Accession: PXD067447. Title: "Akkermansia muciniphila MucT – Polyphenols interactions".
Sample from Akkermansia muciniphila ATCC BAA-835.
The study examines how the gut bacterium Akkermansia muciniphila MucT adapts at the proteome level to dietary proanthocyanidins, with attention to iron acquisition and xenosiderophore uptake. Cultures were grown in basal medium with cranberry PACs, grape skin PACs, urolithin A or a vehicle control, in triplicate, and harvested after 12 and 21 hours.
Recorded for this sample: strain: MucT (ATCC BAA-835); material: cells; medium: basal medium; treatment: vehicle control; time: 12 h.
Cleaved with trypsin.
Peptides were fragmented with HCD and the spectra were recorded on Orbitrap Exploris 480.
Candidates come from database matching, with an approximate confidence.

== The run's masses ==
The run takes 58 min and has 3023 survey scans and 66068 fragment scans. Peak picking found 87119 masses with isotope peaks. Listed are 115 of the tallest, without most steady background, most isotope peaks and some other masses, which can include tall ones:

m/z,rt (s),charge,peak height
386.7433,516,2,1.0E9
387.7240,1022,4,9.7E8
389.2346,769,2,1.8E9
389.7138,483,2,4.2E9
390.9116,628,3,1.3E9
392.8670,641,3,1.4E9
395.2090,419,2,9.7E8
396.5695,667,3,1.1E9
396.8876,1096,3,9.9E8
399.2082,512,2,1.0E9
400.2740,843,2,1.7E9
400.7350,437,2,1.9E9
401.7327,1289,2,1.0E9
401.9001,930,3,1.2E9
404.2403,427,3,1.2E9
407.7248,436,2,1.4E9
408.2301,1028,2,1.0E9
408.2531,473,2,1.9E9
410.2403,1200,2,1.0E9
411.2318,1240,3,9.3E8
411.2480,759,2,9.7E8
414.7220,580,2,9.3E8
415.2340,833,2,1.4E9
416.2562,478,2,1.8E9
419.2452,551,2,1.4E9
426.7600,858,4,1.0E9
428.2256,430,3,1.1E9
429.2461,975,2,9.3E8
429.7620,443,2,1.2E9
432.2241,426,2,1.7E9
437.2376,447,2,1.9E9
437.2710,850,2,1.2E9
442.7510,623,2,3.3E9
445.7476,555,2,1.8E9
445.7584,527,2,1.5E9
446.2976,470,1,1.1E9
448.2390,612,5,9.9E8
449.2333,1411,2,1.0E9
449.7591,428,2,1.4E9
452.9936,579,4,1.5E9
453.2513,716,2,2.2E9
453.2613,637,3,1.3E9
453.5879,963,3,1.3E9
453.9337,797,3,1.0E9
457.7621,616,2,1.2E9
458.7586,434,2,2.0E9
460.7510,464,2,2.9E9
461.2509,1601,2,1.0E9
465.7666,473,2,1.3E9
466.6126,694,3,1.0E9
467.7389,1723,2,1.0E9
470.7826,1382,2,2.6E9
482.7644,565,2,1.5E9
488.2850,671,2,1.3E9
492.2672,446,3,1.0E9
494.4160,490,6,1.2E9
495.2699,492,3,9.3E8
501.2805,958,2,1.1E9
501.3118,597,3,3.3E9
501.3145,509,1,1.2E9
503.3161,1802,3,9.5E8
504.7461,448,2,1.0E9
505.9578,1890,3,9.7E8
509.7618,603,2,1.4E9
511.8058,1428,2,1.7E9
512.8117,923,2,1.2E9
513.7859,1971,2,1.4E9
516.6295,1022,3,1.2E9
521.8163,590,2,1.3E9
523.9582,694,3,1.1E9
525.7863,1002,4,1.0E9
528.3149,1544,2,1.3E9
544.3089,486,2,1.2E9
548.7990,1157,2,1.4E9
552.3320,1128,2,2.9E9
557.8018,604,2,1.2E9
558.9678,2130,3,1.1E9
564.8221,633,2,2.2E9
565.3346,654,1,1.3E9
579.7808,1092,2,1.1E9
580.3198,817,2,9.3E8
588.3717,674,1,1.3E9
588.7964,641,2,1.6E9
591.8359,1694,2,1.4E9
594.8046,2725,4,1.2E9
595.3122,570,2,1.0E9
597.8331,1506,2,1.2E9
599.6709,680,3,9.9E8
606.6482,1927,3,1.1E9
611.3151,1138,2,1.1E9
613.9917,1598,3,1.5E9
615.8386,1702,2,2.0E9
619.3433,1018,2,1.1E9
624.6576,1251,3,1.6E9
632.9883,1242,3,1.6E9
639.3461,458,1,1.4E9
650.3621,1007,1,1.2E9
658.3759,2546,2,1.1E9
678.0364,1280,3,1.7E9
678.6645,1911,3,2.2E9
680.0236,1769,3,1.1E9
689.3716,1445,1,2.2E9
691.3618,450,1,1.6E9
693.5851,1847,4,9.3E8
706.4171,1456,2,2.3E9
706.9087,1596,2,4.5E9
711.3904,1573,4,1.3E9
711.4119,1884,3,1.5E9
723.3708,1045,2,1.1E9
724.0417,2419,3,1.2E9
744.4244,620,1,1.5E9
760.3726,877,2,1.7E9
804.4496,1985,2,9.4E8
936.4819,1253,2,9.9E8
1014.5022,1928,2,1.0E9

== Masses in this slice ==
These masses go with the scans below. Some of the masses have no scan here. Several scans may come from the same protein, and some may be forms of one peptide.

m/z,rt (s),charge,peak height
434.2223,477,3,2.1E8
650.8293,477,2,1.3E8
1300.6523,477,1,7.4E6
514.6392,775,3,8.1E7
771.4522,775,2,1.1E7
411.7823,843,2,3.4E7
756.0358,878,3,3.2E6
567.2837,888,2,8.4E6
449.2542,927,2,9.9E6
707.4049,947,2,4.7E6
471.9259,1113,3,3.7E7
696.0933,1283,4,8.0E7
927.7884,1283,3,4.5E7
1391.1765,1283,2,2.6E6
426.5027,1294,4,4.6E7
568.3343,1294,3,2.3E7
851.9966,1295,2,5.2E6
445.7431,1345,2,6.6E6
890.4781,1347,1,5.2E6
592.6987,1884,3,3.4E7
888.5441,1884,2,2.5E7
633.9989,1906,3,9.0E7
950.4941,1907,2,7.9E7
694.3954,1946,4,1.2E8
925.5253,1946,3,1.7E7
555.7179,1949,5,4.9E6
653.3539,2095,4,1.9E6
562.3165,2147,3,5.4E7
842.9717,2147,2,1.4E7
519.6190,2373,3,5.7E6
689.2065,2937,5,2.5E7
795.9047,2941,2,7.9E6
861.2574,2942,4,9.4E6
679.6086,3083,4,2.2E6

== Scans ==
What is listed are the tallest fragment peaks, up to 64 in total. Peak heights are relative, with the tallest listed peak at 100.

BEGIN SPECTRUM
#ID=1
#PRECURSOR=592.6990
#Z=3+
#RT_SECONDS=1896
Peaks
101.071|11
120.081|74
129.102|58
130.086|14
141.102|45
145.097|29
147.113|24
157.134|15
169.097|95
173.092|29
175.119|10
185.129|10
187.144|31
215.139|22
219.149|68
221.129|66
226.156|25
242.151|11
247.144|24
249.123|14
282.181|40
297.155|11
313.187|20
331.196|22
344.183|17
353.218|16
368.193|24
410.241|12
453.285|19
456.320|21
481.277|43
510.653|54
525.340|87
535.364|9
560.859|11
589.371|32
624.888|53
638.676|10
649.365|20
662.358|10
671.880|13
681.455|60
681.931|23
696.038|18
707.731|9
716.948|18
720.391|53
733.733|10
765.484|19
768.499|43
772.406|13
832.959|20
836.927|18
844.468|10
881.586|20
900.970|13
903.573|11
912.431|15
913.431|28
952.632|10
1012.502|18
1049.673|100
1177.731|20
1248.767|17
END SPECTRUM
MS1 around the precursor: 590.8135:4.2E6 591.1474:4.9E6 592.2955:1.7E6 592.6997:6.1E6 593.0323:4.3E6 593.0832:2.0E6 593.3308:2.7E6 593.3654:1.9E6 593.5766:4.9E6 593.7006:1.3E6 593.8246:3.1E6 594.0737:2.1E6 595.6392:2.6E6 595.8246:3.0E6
Fragment ions: 147.113 is y1, 456.320 is y4, 768.499 is y7, 881.586 is y8, 1049.673 is y10, 525.340 is y10 2+, 560.859 is y11 2+, 1177.731 is y12, 589.371 is y12 2+, 1248.767 is y13, 624.888 is y13 2+, 716.948 is y15 2+, 510.653 is y16 3+, 247.144 is b2, 129.102 is y1-H2O, 130.086 is y1-NH3, 219.149 is a2, 141.102 is int(PA-CO), 157.134 is int(AI-CO), 169.097 is int(PA), 185.129 is int(AI), 226.156 is int(PK), 242.151 is int(IAG), 282.181 is int(PAI), 297.155 is int(AGAP), 313.187 is int(SPK), 353.218 is int(PAIA), 410.241 is int(SPKP), 481.277 is int(PAIAGA), 535.364 is int(PKPLV), 120.081 is immonium F
What it could be:
1. VFPAIAGAPALSPKPLVK (confidence 99%)

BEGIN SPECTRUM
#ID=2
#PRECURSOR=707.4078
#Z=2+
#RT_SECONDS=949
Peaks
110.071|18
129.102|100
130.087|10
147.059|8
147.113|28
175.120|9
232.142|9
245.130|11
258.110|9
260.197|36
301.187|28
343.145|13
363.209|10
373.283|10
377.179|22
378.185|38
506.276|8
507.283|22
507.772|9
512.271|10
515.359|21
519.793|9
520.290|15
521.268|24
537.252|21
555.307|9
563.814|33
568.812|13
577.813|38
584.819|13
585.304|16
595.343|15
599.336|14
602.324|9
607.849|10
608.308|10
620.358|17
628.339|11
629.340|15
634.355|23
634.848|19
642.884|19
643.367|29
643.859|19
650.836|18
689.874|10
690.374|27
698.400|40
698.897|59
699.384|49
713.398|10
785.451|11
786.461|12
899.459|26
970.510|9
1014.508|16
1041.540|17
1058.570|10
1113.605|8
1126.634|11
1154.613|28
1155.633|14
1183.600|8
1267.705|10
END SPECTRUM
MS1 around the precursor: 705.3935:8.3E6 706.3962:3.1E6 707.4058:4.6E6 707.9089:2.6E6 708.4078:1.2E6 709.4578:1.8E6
Fragment ions: 147.113 is y1, 260.197 is y2, 373.283 is y3, 515.359 is y5, 642.884 is y12 2+, 585.304 is b5, 713.398 is b6, 899.459 is b8, 970.510 is b9, 1041.540 is b10, 521.268 is b10 2+, 1154.613 is b11, 577.813 is b11 2+, 1267.705 is b12, 634.355 is b12 2+, 129.102 is y1-H2O, 130.087 is y1-NH3, 512.271 is b10-H2O 2+, 568.812 is b11-H2O 2+, 698.400 is prec-H2O 2+, 698.897 is prec-NH3 2+, 258.110 is int(ADA)
What it could be:
1. EGRIEKADAALLK (confidence 98%)

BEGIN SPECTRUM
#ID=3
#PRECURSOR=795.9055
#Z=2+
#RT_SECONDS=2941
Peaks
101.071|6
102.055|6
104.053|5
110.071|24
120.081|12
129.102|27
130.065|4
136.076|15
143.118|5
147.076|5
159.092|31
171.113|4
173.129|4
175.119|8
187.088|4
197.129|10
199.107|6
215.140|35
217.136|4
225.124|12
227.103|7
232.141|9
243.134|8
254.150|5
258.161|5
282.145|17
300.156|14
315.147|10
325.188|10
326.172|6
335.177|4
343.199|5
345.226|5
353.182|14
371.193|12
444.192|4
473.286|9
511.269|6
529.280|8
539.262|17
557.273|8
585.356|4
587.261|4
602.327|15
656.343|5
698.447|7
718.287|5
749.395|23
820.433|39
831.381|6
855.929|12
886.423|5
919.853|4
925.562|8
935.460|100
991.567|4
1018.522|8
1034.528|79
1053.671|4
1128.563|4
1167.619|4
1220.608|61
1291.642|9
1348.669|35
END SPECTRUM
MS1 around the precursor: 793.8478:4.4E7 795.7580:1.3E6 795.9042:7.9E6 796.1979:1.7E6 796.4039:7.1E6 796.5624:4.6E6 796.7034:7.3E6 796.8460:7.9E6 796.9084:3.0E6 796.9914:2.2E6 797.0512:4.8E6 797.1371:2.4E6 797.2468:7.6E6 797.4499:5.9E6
Fragment ions: 175.119 is y1, 232.141 is y2, 345.226 is y3, 473.286 is y4, 602.327 is y5, 749.395 is y6, 820.433 is y7, 935.460 is y8, 1034.528 is y9, 1220.608 is y10, 1291.642 is y11, 1348.669 is y12, 243.134 is b2, 300.156 is b3, 371.193 is b4, 557.273 is b5, 656.343 is b6, 225.124 is b2-H2O, 282.145 is b3-H2O, 353.182 is b4-H2O, 539.262 is b5-H2O, 102.055 is a1, 215.140 is a2, 343.199 is a4, 529.280 is a5, 143.118 is int(IG-CO), 171.113 is int(IG), 315.147 is int(GAW), 101.071 is immonium Q, 120.081 is immonium F, 159.092 is immonium W
What it could be:
1. EIGAWVDAFEQLGR (confidence 90%)

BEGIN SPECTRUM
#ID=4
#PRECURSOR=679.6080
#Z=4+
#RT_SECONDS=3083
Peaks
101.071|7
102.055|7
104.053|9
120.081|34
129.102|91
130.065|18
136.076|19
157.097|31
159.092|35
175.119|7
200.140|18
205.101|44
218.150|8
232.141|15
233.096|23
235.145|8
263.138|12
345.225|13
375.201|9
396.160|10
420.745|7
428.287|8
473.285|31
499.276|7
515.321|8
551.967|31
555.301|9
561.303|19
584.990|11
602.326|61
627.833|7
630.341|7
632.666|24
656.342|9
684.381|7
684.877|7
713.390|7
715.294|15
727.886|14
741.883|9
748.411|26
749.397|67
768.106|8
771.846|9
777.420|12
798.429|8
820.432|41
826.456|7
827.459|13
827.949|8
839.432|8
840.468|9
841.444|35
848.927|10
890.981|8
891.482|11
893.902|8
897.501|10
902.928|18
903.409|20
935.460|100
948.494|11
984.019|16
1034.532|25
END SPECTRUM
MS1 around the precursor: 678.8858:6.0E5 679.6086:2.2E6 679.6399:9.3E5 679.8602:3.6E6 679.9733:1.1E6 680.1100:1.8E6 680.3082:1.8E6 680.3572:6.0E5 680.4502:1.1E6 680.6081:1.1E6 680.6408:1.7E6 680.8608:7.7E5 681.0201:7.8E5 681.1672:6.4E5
Compared with scan 3, this peptide measures about 1124.61 Da heavier. The peaks in common include that scan's y2, y3, y4, y5, y6, y7, y8 and y9.
Fragment ions: 175.119 is y1, 232.141 is y2, 345.225 is y3, 473.285 is y4, 602.326 is y5, 749.397 is y6, 375.201 is y6 2+, 820.432 is y7, 935.460 is y8, 1034.532 is y9, 839.432 is y22 3+, 200.140 is b2, 627.833 is b11 2+, 684.381 is b12 2+, 748.411 is b14 2+, 841.444 is b15 2+, 561.303 is b15 3+, 890.981 is b16 2+, 948.494 is b17 2+, 632.666 is b17 3+, 984.019 is b18 2+, 656.342 is b18 3+, 101.071 is immonium Q, 102.055 is immonium E, 104.053 is immonium M, 120.081 is immonium F, 159.092 is immonium W, 684.877 is b12 2+ isotope, 891.482 is b16 2+ isotope
What it could be:
1. AKADNPRLMKEIGAWVDAFEQLGR (confidence 99%)

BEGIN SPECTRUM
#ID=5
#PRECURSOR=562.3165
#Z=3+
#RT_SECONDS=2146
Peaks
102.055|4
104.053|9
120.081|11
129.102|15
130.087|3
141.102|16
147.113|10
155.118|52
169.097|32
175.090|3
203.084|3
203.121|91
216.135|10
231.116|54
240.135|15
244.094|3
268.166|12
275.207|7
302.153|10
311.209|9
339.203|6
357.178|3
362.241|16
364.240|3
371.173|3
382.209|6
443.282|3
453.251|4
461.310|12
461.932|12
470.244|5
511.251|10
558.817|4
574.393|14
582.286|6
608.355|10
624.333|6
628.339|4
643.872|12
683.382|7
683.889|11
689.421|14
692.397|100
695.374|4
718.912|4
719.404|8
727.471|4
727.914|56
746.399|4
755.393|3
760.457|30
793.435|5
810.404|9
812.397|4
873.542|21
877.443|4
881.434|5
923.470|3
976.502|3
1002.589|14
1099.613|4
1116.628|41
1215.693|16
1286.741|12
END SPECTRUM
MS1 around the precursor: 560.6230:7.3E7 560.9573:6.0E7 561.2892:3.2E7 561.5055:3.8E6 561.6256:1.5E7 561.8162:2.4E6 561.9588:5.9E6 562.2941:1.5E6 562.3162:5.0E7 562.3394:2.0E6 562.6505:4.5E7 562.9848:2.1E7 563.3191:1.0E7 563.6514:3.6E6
Fragment ions: 147.113 is y1, 275.207 is y2, 362.241 is y3, 461.310 is y4, 574.393 is y5, 689.421 is y6, 760.457 is y7, 873.542 is y8, 1002.589 is y9, 1116.628 is y10, 558.817 is y10 2+, 1215.693 is y11, 608.355 is y11 2+, 1286.741 is y12, 643.872 is y12 2+, 692.397 is y13 2+, 461.932 is y13 3+, 727.914 is y14 2+, 793.435 is y15 2+, 231.116 is b2, 302.153 is b3, 470.244 is b5, 812.397 is b8, 129.102 is y1-H2O, 130.087 is y1-NH3, 683.889 is y13-NH3 2+, 718.912 is y14-H2O 2+, 719.404 is y14-NH3 2+, 203.121 is a2, 141.102 is int(AP-CO), 169.097 is int(AP), 175.090 is int(MA-CO), 203.084 is int(MA), 216.135 is int(SK), 240.135 is int(APA), 244.094 is int(NE), 268.166 is int(PAV), 339.203 is int(APAV), 357.178 is int(NEL), 371.173 is int(MAPA), 382.209 is int(PAVN), 511.251 is int(PAVNE), 624.333 is int(PAVNEL), 102.055 is immonium E, 104.053 is immonium M
What it could be:
1. VMAPAVNELADIVSKK (confidence 99%)

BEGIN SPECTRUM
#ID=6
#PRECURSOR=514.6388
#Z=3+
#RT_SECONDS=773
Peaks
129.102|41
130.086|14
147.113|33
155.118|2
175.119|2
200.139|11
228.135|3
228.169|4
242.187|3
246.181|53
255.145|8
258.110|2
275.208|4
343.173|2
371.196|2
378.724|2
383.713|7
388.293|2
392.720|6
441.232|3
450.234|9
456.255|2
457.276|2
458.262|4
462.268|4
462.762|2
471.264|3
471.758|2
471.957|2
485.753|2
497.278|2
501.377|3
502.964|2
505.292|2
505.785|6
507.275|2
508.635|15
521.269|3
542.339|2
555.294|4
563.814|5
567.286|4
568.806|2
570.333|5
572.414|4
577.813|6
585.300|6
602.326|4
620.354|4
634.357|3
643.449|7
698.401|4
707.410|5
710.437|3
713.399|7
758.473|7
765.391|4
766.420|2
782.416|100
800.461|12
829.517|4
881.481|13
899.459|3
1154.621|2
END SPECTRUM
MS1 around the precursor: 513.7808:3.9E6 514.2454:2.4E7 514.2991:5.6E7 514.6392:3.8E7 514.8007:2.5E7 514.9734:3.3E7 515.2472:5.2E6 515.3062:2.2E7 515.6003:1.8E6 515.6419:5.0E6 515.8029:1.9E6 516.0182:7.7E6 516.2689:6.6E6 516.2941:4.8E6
Relative to scan 2, this peptide measures about 128.09 Da heavier. The peaks in common include scan 2's b5, b6, b8, b10 2+, b11, b11 2+, b12 2+ and y1. Shifted by that mass: that scan's y2 to 388.293 (y3 here), y3 to 501.377 (y4 here), y5 to 643.449 (y6 here).
Fragment ions: 147.113 is y1, 275.208 is y2, 388.293 is y3, 501.377 is y4, 572.414 is y5, 643.449 is y6, 758.473 is y7, 829.517 is y8, 343.173 is b3, 456.255 is b4, 585.300 is b5, 713.399 is b6, 392.720 is b7 2+, 899.459 is b8, 450.234 is b8 2+, 485.753 is b9 2+, 521.269 is b10 2+, 1154.621 is b11, 577.813 is b11 2+, 634.357 is b12 2+, 698.401 is b13 2+, 129.102 is y1-H2O, 130.086 is y1-NH3, 567.286 is b5-H2O, 766.420 is b7-H2O, 383.713 is b7-H2O 2+, 441.232 is b8-H2O 2+, 568.806 is b11-H2O 2+, 508.635 is prec-H2O 3+, 258.110 is int(ADA)
What it could be:
1. EGRIEKADAALLKK (confidence 99%)
Likely co-fragmented peptide: NLSRVPDVK/2 at m/z 514.30, with 228.135 is b2, 246.181 is y2, 458.262 is y4, 471.264 is b4, 570.333 is b5, 782.416 is b7, 800.461 is y7, 881.481 is b8

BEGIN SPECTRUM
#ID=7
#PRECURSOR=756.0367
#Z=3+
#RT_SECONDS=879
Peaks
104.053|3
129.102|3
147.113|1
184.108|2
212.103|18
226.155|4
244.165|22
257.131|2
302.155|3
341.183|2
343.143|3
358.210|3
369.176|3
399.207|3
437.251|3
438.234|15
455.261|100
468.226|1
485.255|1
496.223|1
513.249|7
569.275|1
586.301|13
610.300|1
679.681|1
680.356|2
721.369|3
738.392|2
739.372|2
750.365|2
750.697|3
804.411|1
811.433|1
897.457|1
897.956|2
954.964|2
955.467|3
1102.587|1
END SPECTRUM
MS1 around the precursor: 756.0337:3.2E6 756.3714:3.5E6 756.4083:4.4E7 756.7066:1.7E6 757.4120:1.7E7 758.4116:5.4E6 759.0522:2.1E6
Fragment ions: 147.113 is y1, 804.411 is y7, 1102.587 is y10, 680.356 is y12 2+, 811.433 is y14 2+, 897.457 is y16 2+, 954.964 is y17 2+, 679.681 is y18 3+, 129.102 is y1-H2O, 750.365 is prec-NH3 3+, 750.697 is prec-NH3 3+ isotope, 897.956 is y16 2+ isotope, 955.467 is y17 2+ isotope
What it could be:
1. NDKDGDYVEKGQLEGSRDLK (confidence 90%)

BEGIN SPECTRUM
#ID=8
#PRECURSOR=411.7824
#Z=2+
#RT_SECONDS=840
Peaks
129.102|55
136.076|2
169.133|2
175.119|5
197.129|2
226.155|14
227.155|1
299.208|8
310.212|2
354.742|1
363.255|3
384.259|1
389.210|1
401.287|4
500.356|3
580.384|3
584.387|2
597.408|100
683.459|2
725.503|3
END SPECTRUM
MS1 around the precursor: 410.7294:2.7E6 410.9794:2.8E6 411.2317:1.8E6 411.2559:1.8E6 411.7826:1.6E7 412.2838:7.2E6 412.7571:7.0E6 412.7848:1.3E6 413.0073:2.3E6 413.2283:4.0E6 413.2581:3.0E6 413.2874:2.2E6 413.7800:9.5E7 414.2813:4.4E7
Fragment ions: 175.119 is y1, 401.287 is y3, 500.356 is y4, 597.408 is y5, 299.208 is y5 2+, 725.503 is y6, 363.255 is y6 2+, 226.155 is b2, 384.259 is y3-NH3, 580.384 is y5-NH3, 354.742 is y6-NH3 2+, 169.133 is int(PV-CO), 197.129 is int(PV), 310.212 is int(PVL)
What it could be:
1. PKPVLLR (confidence 99%)

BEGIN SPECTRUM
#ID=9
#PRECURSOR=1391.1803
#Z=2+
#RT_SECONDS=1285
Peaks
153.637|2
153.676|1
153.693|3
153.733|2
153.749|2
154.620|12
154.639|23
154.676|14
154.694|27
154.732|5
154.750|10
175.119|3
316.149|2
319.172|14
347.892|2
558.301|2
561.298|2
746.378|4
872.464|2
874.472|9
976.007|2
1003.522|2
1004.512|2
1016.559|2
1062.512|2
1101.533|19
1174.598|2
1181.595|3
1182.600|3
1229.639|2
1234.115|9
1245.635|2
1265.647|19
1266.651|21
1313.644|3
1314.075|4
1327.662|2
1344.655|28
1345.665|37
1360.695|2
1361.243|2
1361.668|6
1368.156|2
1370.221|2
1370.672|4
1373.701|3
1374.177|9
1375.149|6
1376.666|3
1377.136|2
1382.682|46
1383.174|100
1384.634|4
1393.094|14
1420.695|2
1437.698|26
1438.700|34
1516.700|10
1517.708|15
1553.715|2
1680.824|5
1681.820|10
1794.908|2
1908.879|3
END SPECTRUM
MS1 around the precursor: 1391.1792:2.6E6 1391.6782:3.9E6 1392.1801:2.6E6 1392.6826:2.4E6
Fragment ions: 175.119 is y1, 319.172 is y3, 561.298 is y5, 746.378 is y7, 874.472 is y8, 1003.522 is y9, 1265.647 is y11, 1437.698 is y13, 1680.824 is y15, 316.149 is b3, 872.464 is b8, 1101.533 is b10, 1229.639 is b11, 1344.655 is b12, 1516.700 is b14, 1266.651 is y11 isotope, 1345.665 is b12 isotope, 1438.700 is y13 isotope, 1517.708 is b14 isotope
What it could be:
1. SVEVLMGRNDKDGDYVEKGQLEGSR (confidence 99%)

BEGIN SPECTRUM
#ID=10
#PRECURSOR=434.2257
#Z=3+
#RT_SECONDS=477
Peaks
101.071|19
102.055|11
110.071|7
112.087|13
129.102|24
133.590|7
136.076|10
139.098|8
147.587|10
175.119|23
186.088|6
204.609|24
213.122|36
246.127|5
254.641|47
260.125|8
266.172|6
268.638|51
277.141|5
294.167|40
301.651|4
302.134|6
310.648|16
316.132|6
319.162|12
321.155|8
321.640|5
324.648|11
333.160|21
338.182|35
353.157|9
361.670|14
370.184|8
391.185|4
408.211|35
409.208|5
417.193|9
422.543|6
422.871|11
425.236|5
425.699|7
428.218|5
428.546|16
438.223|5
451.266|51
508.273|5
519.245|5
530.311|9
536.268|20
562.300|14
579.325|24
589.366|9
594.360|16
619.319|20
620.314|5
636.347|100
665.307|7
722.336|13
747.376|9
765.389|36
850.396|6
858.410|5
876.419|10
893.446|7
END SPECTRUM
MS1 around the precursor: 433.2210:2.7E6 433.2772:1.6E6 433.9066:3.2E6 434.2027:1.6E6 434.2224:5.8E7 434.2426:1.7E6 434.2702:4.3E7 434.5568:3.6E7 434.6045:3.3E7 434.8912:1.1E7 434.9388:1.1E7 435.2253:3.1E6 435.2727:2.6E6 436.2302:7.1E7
Fragment ions: 175.119 is y1, 338.182 is y2, 451.266 is y3, 579.325 is y4, 636.347 is y5, 765.389 is y6, 893.446 is y7, 294.167 is b2, 147.587 is b2 2+, 408.211 is b3, 204.609 is b3 2+, 536.268 is b4, 268.638 is b4 2+, 665.307 is b5, 333.160 is b5 2+, 722.336 is b6, 361.670 is b6 2+, 850.396 is b7, 425.699 is b7 2+, 321.155 is y2-NH3, 562.300 is y4-NH3, 619.319 is y5-NH3, 747.376 is y6-H2O, 876.419 is y7-NH3, 438.223 is y7-H2O 2+, 277.141 is b2-NH3, 391.185 is b3-NH3, 519.245 is b4-NH3, 260.125 is b4-NH3 2+, 324.648 is b5-NH3 2+, 353.157 is b6-NH3 2+, 266.172 is a2, 508.273 is a4, 428.218 is prec-H2O 3+, 428.546 is prec-NH3 3+, 186.088 is int(GQ), 101.071 is immonium Q, 102.055 is immonium E, 110.071 is immonium H, 112.087 is immonium R-NH3, 136.076 is immonium Y
What it could be:
1. RHNQEGQLYR (confidence 90%)

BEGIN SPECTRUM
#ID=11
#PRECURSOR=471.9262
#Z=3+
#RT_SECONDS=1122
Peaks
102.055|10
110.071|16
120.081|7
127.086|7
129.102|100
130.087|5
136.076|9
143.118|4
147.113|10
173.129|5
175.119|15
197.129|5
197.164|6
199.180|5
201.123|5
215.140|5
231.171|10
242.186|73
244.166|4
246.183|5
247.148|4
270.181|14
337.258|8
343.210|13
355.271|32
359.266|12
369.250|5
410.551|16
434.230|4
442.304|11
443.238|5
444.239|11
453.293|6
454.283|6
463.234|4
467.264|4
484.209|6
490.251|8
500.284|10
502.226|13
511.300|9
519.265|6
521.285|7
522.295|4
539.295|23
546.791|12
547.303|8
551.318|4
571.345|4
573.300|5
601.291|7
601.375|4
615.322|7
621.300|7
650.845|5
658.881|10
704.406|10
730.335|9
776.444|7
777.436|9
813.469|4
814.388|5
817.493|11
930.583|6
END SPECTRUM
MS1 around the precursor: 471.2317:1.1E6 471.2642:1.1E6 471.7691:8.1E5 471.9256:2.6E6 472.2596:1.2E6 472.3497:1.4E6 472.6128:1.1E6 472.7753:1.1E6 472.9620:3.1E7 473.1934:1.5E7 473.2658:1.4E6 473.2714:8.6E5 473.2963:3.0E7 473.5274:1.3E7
Fragment ions: 147.113 is y1, 246.183 is y2, 173.129 is y3 2+, 442.304 is y4, 571.345 is y5, 813.469 is y7, 500.284 is y9 2+, 502.226 is b4, 601.291 is b5, 730.335 is b6, 129.102 is y1-H2O, 130.087 is y1-NH3, 484.209 is b4-H2O, 573.300 is a5, 102.055 is immonium E
What it could be:
1. REESVEIEPVVK (confidence 90%)

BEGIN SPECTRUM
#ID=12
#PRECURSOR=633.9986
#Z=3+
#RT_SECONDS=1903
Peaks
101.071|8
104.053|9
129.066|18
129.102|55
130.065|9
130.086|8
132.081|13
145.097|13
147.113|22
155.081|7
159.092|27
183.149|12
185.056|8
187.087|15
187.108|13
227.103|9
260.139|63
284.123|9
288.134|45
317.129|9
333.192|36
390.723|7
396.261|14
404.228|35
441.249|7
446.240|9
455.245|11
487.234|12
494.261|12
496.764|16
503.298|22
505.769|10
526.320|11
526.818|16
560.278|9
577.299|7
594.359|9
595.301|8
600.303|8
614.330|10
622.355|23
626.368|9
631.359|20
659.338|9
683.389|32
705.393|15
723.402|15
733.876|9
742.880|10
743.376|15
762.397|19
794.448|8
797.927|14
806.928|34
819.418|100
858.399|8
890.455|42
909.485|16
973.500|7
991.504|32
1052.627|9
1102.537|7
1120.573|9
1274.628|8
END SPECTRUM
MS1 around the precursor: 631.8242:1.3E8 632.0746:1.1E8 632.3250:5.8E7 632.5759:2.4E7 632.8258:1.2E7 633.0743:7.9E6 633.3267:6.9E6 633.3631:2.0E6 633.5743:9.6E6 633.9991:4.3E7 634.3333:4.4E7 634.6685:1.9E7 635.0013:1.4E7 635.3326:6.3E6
Fragment ions: 147.113 is y1, 333.192 is y2, 404.228 is y3, 503.298 is y4, 631.359 is y5, 762.397 is y6, 819.418 is y7, 890.455 is y8, 991.504 is y9, 1274.628 is y12, 742.880 is y14 2+, 806.928 is y15 2+, 288.134 is b2, 626.368 is b5, 683.389 is b6, 390.723 is b7 2+, 909.485 is b8, 455.245 is b8 2+, 505.769 is b9 2+, 129.102 is y1-H2O, 130.086 is y1-NH3, 614.330 is y5-NH3, 973.500 is y9-H2O, 1102.537 is y10-H2O, 600.303 is y11-H2O 2+, 733.876 is y14-H2O 2+, 797.927 is y15-H2O 2+, 446.240 is b8-H2O 2+, 496.764 is b9-H2O 2+, 1120.573 is b11-H2O, 260.139 is a2, 129.066 is int(AG), 155.081 is int(GP), 227.103 is int(PE), 284.123 is int(GPE), 317.129 is int(GMQ), 396.261 is int(KPLG), 494.261 is int(PLGPE), 101.071 is immonium Q, 104.053 is immonium M, 159.092 is immonium W, 743.376 is y14 2+ isotope
What it could be:
1. TWKPLGPETAGMQVAWK (confidence 99%)

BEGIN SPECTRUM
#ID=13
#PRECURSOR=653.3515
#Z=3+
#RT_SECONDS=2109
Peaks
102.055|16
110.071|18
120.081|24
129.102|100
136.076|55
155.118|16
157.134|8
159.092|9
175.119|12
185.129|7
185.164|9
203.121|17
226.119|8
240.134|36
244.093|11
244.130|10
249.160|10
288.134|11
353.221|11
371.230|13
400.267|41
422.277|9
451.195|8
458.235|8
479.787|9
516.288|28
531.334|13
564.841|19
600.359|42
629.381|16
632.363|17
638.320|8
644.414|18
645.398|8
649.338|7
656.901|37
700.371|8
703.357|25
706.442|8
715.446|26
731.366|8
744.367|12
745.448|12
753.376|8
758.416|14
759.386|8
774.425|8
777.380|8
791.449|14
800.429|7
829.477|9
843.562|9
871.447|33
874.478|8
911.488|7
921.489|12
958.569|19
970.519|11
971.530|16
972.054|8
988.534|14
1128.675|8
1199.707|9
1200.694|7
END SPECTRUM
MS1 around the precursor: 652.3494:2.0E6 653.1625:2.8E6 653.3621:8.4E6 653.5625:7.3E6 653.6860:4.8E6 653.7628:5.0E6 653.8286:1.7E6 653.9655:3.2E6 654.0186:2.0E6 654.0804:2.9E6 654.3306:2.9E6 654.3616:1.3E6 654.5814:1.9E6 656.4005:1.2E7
Fragment ions: 632.363 is y6, 745.448 is y7, 988.534 is y9, 703.357 is b7, 871.447 is b9, 970.519 is b10, 129.102 is y1-H2O, 102.055 is immonium E
What it could be:
1. TGSRVMAPAVNELADIVSK (confidence 90%)

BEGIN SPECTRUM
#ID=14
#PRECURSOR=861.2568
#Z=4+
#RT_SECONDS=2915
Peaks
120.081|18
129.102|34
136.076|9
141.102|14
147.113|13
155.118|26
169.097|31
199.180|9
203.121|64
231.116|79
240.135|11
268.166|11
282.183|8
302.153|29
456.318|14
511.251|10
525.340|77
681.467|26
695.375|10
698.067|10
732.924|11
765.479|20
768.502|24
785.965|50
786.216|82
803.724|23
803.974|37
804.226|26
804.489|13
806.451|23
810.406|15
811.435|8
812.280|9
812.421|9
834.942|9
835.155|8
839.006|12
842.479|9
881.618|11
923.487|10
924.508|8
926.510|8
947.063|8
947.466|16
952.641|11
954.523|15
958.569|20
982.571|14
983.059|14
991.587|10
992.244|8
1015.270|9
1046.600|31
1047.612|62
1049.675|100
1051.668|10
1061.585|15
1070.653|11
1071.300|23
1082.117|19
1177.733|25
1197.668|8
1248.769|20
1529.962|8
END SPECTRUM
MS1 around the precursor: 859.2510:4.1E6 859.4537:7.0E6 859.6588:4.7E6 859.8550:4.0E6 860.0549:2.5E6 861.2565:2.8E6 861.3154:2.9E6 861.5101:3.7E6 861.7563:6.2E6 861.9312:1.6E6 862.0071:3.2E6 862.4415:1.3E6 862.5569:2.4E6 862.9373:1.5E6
Relative to scan 1, the neutral mass is about 1665.92 Da heavier. The peaks in common include scan 1's y1, y4, y7, y10, y10 2+, y12 and y13.
Fragment ions: 147.113 is y1, 456.318 is y4, 681.467 is y6, 768.502 is y7, 1049.675 is y10, 525.340 is y10 2+, 1177.733 is y12, 1248.769 is y13, 765.479 is y16 2+, 839.006 is y17 2+, 958.569 is y28 3+, 991.587 is y29 3+, 1015.270 is y30 3+, 1047.612 is y31 3+, 785.965 is y31 4+, 1071.300 is y32 3+, 803.724 is y32 4+, 231.116 is b2, 302.153 is b3, 129.102 is y1-H2O, 203.121 is a2, 141.102 is int(AP-CO), 169.097 is int(AP), 240.135 is int(APA), 268.166 is int(PAV), 282.183 is int(PAI), 511.251 is int(PAVNE), 120.081 is immonium F, 786.216 is y31 4+ isotope, 803.974 is y32 4+ isotope, 804.226 is y32 4+ 2nd isotope
What it could be:
1. VMAPAVNELADIVSKKVFPAIAGAPALSPKPLVK (confidence 90%)

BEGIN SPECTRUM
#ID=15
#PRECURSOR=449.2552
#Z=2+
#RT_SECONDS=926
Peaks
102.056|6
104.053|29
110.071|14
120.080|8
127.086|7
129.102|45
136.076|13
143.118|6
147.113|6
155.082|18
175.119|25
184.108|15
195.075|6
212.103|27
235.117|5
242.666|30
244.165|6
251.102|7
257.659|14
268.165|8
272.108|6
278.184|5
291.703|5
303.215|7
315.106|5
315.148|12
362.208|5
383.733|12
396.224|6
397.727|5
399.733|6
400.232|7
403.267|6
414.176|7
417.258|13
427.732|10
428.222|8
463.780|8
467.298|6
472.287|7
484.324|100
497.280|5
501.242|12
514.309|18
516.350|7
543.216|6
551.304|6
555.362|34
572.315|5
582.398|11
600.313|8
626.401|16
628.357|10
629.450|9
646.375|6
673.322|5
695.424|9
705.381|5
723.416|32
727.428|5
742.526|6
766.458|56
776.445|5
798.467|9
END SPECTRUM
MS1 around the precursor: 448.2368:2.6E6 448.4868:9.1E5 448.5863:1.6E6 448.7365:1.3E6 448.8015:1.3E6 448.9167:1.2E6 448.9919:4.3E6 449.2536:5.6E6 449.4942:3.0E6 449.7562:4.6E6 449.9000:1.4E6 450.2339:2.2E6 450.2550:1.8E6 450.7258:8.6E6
Fragment ions: 175.119 is y1, 484.324 is y4, 242.666 is y4 2+, 555.362 is y5, 278.184 is y5 2+, 626.401 is y6, 695.424 is y7, 766.458 is y8, 383.733 is y8 2+, 272.108 is b3, 467.298 is y4-NH3, 705.381 is b8-H2O, 212.103 is int(AS(-18.01)A), 268.165 is int(APV), 104.053 is immonium M
What it could be:
1. MAS(-18.01)AAPVIR (confidence 90%)

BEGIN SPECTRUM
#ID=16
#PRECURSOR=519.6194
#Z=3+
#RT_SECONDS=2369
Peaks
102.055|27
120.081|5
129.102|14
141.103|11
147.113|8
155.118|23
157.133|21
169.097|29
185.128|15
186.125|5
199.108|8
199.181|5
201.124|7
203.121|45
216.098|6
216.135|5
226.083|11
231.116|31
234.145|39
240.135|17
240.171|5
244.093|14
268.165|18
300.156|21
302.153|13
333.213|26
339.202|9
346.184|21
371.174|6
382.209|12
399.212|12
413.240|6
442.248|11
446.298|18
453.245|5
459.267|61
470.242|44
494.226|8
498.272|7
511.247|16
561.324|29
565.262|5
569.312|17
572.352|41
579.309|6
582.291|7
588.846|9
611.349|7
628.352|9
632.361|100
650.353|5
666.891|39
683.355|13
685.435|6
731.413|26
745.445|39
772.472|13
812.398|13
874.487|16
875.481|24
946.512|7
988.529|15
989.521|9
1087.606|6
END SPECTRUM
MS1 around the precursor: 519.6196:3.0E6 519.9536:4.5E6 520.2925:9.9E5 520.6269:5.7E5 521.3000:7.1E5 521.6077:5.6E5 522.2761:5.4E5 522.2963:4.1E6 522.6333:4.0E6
Against scan 5, the neutral mass is about 128.09 Da lighter. Recurring here: that scan's b2, b3, b5, b8 and y1. Moved by the same mass: scan 5's y3 to 234.145 (y2 here), y4 to 333.213 (y3 here), y5 to 446.298 (y4 here), y6 to 561.324 (y5 here), y7 to 632.361 (y6 here).
Fragment ions: 147.113 is y1, 234.145 is y2, 333.213 is y3, 446.298 is y4, 561.324 is y5, 632.361 is y6, 745.445 is y7, 874.487 is y8, 988.529 is y9, 1087.606 is y10, 628.352 is y12 2+, 231.116 is b2, 302.153 is b3, 470.242 is b5, 569.312 is b6, 683.355 is b7, 812.398 is b8, 129.102 is y1-H2O, 216.135 is y2-H2O, 203.121 is a2, 442.248 is a5, 141.103 is int(AP-CO), 157.133 is int(LA-CO), 169.097 is int(AP), 185.128 is int(LA), 216.098 is int(NE-CO), 226.083 is int(NE-H2O), 240.135 is int(APA), 244.093 is int(NE), 268.165 is int(PAV), 300.156 is int(LAD), 339.202 is int(APAV), 371.174 is int(MAPA), 382.209 is int(PAVN), 413.240 is int(LADI), 511.247 is int(PAVNE), 102.055 is immonium E
What it could be:
1. VMAPAVNELADIVSK (confidence 99%)

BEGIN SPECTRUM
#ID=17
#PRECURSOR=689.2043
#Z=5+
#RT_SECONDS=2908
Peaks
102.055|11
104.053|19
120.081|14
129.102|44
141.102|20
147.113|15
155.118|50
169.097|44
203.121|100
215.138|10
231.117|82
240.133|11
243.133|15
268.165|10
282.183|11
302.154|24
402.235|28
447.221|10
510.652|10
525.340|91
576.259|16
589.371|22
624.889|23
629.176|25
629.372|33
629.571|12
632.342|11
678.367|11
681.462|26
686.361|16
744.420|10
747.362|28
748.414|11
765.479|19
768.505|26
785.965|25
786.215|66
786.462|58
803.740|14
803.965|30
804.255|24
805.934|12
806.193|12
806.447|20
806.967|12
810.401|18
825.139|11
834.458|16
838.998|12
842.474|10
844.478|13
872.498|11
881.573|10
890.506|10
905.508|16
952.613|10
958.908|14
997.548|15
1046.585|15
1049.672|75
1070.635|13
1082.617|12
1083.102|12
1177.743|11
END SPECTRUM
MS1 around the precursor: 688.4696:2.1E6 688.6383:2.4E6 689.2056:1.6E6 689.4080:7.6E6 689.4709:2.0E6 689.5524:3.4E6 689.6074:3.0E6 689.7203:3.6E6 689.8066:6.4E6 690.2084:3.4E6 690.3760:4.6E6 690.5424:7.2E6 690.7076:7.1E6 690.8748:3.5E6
Same neutral mass as scan 14, at another charge and at about the same time. Shared peaks include that scan's y1, y6, y7, y10, y10 2+, y12, y16 2+ and y17 2+.
Fragment ions: 147.113 is y1, 681.462 is y6, 768.505 is y7, 881.573 is y8, 952.613 is y9, 1049.672 is y10, 525.340 is y10 2+, 1177.743 is y12, 589.371 is y12 2+, 624.889 is y13 2+, 765.479 is y16 2+, 510.652 is y16 3+, 838.998 is y17 2+, 231.117 is b2, 302.154 is b3, 129.102 is y1-H2O, 203.121 is a2, 240.133 is int(APA), 268.165 is int(PAV), 282.183 is int(PAI), 102.055 is immonium E, 104.053 is immonium M, 120.081 is immonium F
What it could be:
1. VMAPAVNELADIVSKKVFPAIAGAPALSPKPLVK (confidence 90%)

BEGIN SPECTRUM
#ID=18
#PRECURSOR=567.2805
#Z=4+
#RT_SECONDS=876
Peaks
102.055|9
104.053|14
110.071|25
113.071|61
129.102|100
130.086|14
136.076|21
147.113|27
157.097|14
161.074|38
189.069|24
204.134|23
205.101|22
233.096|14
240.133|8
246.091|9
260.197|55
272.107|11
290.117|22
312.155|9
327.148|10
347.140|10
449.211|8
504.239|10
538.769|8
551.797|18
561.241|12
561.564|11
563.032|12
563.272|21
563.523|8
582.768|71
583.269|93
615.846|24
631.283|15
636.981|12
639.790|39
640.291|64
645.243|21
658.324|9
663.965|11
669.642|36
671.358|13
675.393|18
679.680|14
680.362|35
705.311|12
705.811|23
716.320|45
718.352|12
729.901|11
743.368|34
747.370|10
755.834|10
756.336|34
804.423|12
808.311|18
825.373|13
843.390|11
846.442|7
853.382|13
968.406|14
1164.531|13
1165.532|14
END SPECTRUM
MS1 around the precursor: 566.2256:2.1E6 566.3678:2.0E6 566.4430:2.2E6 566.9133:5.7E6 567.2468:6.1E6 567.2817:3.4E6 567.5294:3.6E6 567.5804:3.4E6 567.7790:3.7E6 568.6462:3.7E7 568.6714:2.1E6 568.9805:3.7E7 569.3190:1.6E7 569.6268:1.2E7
The same neutral mass as scan 7, in a different charge state and at about the same time. The peaks in common include that scan's y1, y7, y12 2+ and y18 3+.
Fragment ions: 147.113 is y1, 260.197 is y2, 804.423 is y7, 551.797 is y10 2+, 615.846 is y11 2+, 680.362 is y12 2+, 729.901 is y13 2+, 636.981 is y17 3+, 679.680 is y18 3+, 538.769 is y19 4+, 645.243 is b6, 808.311 is b7, 1164.531 is b10, 582.768 is b10 2+, 669.642 is b18 3+, 129.102 is y1-H2O, 130.086 is y1-NH3, 671.358 is y12-H2O 2+, 102.055 is immonium E, 136.076 is immonium Y, 583.269 is b10 2+ isotope, 1165.532 is b10 isotope
What it could be:
1. NDKDGDYVEKGQLEGSRDLK (confidence 99%)

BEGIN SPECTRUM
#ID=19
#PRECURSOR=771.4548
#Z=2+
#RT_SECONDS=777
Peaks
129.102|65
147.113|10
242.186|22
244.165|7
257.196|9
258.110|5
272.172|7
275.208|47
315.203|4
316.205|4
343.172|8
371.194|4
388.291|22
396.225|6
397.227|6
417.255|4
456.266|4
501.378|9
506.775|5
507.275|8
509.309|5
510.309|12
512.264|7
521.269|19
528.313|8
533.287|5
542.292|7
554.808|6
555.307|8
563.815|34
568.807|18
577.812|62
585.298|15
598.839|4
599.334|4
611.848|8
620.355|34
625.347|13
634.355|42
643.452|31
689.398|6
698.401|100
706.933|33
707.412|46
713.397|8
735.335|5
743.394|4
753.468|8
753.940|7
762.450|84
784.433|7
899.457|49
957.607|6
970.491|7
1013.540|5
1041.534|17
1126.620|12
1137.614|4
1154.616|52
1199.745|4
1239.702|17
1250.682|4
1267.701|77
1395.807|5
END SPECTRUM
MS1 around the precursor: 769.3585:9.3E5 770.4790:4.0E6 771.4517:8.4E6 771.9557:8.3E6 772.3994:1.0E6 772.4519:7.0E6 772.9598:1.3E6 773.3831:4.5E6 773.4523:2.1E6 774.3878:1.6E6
Same neutral mass as scan 6, in a different charge state and at about the same time. Recurring here: scan 6's b11 2+, b12 2+, b13 2+, y1, y2, y3, y4 and y6.
Fragment ions: 147.113 is y1, 275.208 is y2, 388.291 is y3, 501.378 is y4, 643.452 is y6, 957.607 is y9, 1199.745 is y11, 706.933 is y13 2+, 343.172 is b3, 585.298 is b5, 713.397 is b6, 784.433 is b7, 899.457 is b8, 970.491 is b9, 1041.534 is b10, 521.269 is b10 2+, 1154.616 is b11, 577.812 is b11 2+, 1267.701 is b12, 634.355 is b12 2+, 1395.807 is b13, 698.401 is b13 2+, 129.102 is y1-H2O, 257.196 is y2-H2O, 512.264 is b10-H2O 2+, 568.807 is b11-H2O 2+, 1250.682 is b12-NH3, 625.347 is b12-H2O 2+, 689.398 is b13-H2O 2+, 1013.540 is a10, 1126.620 is a11, 1239.702 is a12, 762.450 is prec-H2O 2+, 242.186 is int(LK), 258.110 is int(ADA), 371.194 is int(DAAL)
What it could be:
1. EGRIEKADAALLKK (confidence 99%)

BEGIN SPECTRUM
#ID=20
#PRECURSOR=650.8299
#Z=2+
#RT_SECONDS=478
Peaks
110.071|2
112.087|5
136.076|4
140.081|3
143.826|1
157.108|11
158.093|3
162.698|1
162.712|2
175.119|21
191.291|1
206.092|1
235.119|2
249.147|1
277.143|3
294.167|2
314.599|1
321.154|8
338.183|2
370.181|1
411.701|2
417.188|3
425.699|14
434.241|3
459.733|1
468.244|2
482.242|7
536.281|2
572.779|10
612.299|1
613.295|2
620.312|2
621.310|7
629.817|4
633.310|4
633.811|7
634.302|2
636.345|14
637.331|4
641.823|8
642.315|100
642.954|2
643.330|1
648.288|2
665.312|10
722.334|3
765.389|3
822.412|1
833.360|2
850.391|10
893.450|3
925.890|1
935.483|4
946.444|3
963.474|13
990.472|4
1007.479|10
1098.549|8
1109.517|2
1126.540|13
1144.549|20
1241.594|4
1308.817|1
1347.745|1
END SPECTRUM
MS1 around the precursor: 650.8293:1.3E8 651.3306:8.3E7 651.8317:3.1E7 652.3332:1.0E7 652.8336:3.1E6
Same neutral mass as scan 10, in a different charge state and at about the same time. Recurring here: that scan's b6, b7, b7 2+, y1, y2, y5, y6 and y7.
Fragment ions: 175.119 is y1, 338.183 is y2, 636.345 is y5, 765.389 is y6, 893.450 is y7, 1144.549 is y9, 572.779 is y9 2+, 294.167 is b2, 665.312 is b5, 722.334 is b6, 850.391 is b7, 425.699 is b7 2+, 963.474 is b8, 482.242 is b8 2+, 1126.540 is b9, 157.108 is y1-H2O, 158.093 is y1-NH3, 321.154 is y2-NH3, 434.241 is y3-NH3, 990.472 is y8-NH3, 277.143 is b2-NH3, 648.288 is b5-NH3, 833.360 is b7-NH3, 417.188 is b7-NH3 2+, 946.444 is b8-NH3, 1109.517 is b9-NH3, 935.483 is a8, 1098.549 is a9, 641.823 is prec-H2O 2+, 642.315 is prec-NH3 2+, 110.071 is immonium H, 112.087 is immonium R-NH3, 136.076 is immonium Y
What it could be:
1. RHNQEGQLYR (confidence 99%)

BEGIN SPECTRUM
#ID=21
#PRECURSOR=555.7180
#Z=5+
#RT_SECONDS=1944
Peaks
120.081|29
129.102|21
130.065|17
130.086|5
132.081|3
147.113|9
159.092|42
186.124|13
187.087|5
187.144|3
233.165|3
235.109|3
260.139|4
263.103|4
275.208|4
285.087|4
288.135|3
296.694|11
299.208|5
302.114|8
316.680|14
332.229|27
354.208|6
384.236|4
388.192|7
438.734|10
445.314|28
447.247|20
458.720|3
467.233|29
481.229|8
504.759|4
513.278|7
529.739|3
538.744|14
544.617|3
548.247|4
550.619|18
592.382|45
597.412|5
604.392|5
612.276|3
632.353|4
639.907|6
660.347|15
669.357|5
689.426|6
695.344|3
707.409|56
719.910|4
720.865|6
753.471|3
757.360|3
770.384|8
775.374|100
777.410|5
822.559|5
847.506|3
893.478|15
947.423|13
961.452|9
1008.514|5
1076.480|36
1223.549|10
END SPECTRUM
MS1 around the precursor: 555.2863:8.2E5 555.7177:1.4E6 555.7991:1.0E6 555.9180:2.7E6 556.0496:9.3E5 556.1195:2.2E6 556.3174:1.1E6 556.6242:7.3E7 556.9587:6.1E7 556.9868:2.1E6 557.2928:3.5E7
Fragment ions: 597.412 is y5, 299.208 is y5 2+, 822.559 is y7, 604.392 is y10 2+, 639.907 is y11 2+, 753.471 is y13 2+, 847.506 is y15 2+, 288.135 is b2, 513.278 is b4, 260.139 is a2, 159.092 is immonium W
What it could be:
1. TWKPLGPETAGMQVAWKAPKPVLLR (confidence 90%)
Likely co-fragmented peptide: GGIREFDWDFIGKK/3 at m/z 556.62, with 147.113 is y1, 275.208 is y2, 332.229 is y3, 384.236 is b4, 445.314 is y4, 592.382 is y5, 660.347 is b6, 707.409 is y6, 775.374 is b7, 961.452 is b8, 1008.514 is y8, 1076.480 is b9, 1223.549 is b10

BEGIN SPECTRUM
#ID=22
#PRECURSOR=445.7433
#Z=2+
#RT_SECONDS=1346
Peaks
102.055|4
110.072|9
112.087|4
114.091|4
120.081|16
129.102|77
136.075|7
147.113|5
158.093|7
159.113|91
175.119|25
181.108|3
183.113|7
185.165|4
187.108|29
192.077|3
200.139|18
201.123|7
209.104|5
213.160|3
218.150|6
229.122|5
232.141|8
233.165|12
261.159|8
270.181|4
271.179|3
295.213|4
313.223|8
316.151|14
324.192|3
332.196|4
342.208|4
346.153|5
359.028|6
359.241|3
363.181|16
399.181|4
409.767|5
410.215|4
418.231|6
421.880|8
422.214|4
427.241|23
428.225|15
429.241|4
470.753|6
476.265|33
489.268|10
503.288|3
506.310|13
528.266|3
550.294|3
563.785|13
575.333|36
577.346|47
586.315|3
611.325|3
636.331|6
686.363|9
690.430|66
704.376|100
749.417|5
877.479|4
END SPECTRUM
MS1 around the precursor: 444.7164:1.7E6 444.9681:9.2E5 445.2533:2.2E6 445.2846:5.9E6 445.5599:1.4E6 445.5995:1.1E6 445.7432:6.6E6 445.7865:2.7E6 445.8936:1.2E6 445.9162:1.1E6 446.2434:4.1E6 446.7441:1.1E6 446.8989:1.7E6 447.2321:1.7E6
Fragment ions: 175.119 is y1, 232.141 is y2, 363.181 is y3, 476.265 is y4, 575.333 is y5, 704.376 is y6, 187.108 is b2, 316.151 is b3, 158.093 is y1-NH3, 346.153 is y3-NH3, 686.363 is y6-H2O, 159.113 is a2, 185.165 is int(VL-CO), 213.160 is int(VL), 102.055 is immonium E, 112.087 is immonium R-NH3
What it could be:
1. SVEVLMGR (confidence 99%)
Likely co-fragmented peptide: ISEKQLFAAEAK/3 at m/z 445.58, with 147.113 is y1, 201.123 is b2, 218.150 is y2, 418.231 is y4, 489.268 is y5, 586.315 is b5, 636.331 is y6, 749.417 is y7, 877.479 is y8

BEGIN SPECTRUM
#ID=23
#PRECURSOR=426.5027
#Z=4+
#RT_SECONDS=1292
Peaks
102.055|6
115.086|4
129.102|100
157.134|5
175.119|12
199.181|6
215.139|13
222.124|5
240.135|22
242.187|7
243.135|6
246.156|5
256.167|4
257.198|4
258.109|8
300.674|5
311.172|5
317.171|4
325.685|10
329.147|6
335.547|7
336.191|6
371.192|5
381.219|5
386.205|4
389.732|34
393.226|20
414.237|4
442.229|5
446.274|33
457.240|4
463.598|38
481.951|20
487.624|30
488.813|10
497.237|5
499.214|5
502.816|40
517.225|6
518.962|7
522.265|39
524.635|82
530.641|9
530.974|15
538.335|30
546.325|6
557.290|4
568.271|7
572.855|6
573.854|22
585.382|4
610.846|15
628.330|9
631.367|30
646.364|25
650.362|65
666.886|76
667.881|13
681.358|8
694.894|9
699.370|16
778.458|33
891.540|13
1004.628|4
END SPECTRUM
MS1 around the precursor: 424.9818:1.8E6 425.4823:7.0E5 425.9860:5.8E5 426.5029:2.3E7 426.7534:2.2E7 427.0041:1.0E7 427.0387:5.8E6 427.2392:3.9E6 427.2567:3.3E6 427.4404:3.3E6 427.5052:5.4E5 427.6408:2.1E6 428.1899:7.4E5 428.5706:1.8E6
Fragment ions: 175.119 is y1, 246.156 is y2, 393.226 is y3, 522.265 is y4, 650.362 is y5, 325.685 is y5 2+, 778.458 is y6, 389.732 is y6 2+, 891.540 is y7, 446.274 is y7 2+, 1004.628 is y8, 502.816 is y8 2+, 335.547 is y8 3+, 538.335 is y9 2+, 573.854 is y10 2+, 631.367 is y11 2+, 666.886 is y12 2+, 487.624 is y13 3+, 530.641 is y14 3+, 243.135 is b2, 557.290 is b5, 628.330 is b6, 699.370 is b7, 317.171 is y5-NH3 2+, 381.219 is y6-NH3 2+, 681.358 is b7-H2O, 215.139 is a2, 242.187 is int(LK), 256.167 is int(AAL), 257.198 is int(KK), 258.109 is int(ADA), 329.147 is int(ADAA), 371.192 is int(DAAL), 386.205 is int(KADA), 102.055 is immonium E, 530.974 is y14 3+ isotope
What it could be:
1. IEKADAALLKKEFAR (confidence 99%)

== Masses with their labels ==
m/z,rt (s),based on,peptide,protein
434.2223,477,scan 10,RHNQEGQLYR,Hyalurononglucosaminidase (B2ULA9)
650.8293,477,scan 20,RHNQEGQLYR,Hyalurononglucosaminidase (B2ULA9)
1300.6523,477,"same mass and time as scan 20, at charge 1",RHNQEGQLYR,Hyalurononglucosaminidase (B2ULA9)
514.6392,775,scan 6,EGRIEKADAALLKK,Hyalurononglucosaminidase (B2ULA9)
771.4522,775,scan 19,EGRIEKADAALLKK,Hyalurononglucosaminidase (B2ULA9)
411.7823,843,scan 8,PKPVLLR,Hyalurononglucosaminidase (B2ULA9)
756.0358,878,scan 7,NDKDGDYVEKGQLEGSRDLK,Hyalurononglucosaminidase (B2ULA9)
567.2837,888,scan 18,NDKDGDYVEKGQLEGSRDLK,Hyalurononglucosaminidase (B2ULA9)
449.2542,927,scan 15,MAS(-18.01)AAPVIR,Hyalurononglucosaminidase (B2ULA9)
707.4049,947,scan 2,EGRIEKADAALLK,Hyalurononglucosaminidase (B2ULA9)
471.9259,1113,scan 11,REESVEIEPVVK,Hyalurononglucosaminidase (B2ULA9)
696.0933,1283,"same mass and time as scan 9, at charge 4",SVEVLMGRNDKDGDYVEKGQLEGSR,Hyalurononglucosaminidase (B2ULA9)
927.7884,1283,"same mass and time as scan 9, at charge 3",SVEVLMGRNDKDGDYVEKGQLEGSR,Hyalurononglucosaminidase (B2ULA9)
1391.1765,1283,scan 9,SVEVLMGRNDKDGDYVEKGQLEGSR,Hyalurononglucosaminidase (B2ULA9)
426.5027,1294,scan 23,IEKADAALLKKEFAR,Hyalurononglucosaminidase (B2ULA9)
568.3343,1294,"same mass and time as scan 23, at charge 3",IEKADAALLKKEFAR,Hyalurononglucosaminidase (B2ULA9)
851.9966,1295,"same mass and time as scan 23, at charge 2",IEKADAALLKKEFAR,Hyalurononglucosaminidase (B2ULA9)
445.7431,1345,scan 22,SVEVLMGR,Hyalurononglucosaminidase (B2ULA9)
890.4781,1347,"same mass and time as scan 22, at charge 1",SVEVLMGR,Hyalurononglucosaminidase (B2ULA9)
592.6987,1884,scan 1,VFPAIAGAPALSPKPLVK,Hyalurononglucosaminidase (B2ULA9)
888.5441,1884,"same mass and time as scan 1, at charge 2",VFPAIAGAPALSPKPLVK,Hyalurononglucosaminidase (B2ULA9)
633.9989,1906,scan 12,TWKPLGPETAGMQVAWK,Hyalurononglucosaminidase (B2ULA9)
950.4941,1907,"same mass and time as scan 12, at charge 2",TWKPLGPETAGMQVAWK,Hyalurononglucosaminidase (B2ULA9)
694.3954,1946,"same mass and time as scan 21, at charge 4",TWKPLGPETAGMQVAWKAPKPVLLR,Hyalurononglucosaminidase (B2ULA9)
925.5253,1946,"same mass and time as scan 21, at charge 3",TWKPLGPETAGMQVAWKAPKPVLLR,Hyalurononglucosaminidase (B2ULA9)
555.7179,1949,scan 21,TWKPLGPETAGMQVAWKAPKPVLLR,Hyalurononglucosaminidase (B2ULA9)
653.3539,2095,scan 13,TGSRVMAPAVNELADIVSK,Hyalurononglucosaminidase (B2ULA9)
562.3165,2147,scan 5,VMAPAVNELADIVSKK,Hyalurononglucosaminidase (B2ULA9)
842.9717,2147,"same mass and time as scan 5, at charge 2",VMAPAVNELADIVSKK,Hyalurononglucosaminidase (B2ULA9)
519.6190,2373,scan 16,VMAPAVNELADIVSK,Hyalurononglucosaminidase (B2ULA9)
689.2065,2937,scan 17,VMAPAVNELADIVSKKVFPAIAGAPALSPKPLVK,Hyalurononglucosaminidase (B2ULA9)
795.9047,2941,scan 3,EIGAWVDAFEQLGR,Hyalurononglucosaminidase (B2ULA9)
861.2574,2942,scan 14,VMAPAVNELADIVSKKVFPAIAGAPALSPKPLVK,Hyalurononglucosaminidase (B2ULA9)
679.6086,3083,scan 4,AKADNPRLMKEIGAWVDAFEQLGR,Hyalurononglucosaminidase (B2ULA9)

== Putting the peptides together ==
- Scans 1, 2, 3, 4, 5, 6, 7, 8, 9, 10, 11, 12, 13, 14, 15, 16, 17, 18, 19, 20, 21, 22 and 23: 19 peptides of Hyalurononglucosaminidase (Amuc_0052, B2ULA9). These scans cover residues 438-449, 457-507, 544-553, 558-595 and 638-690 of its 953 residues.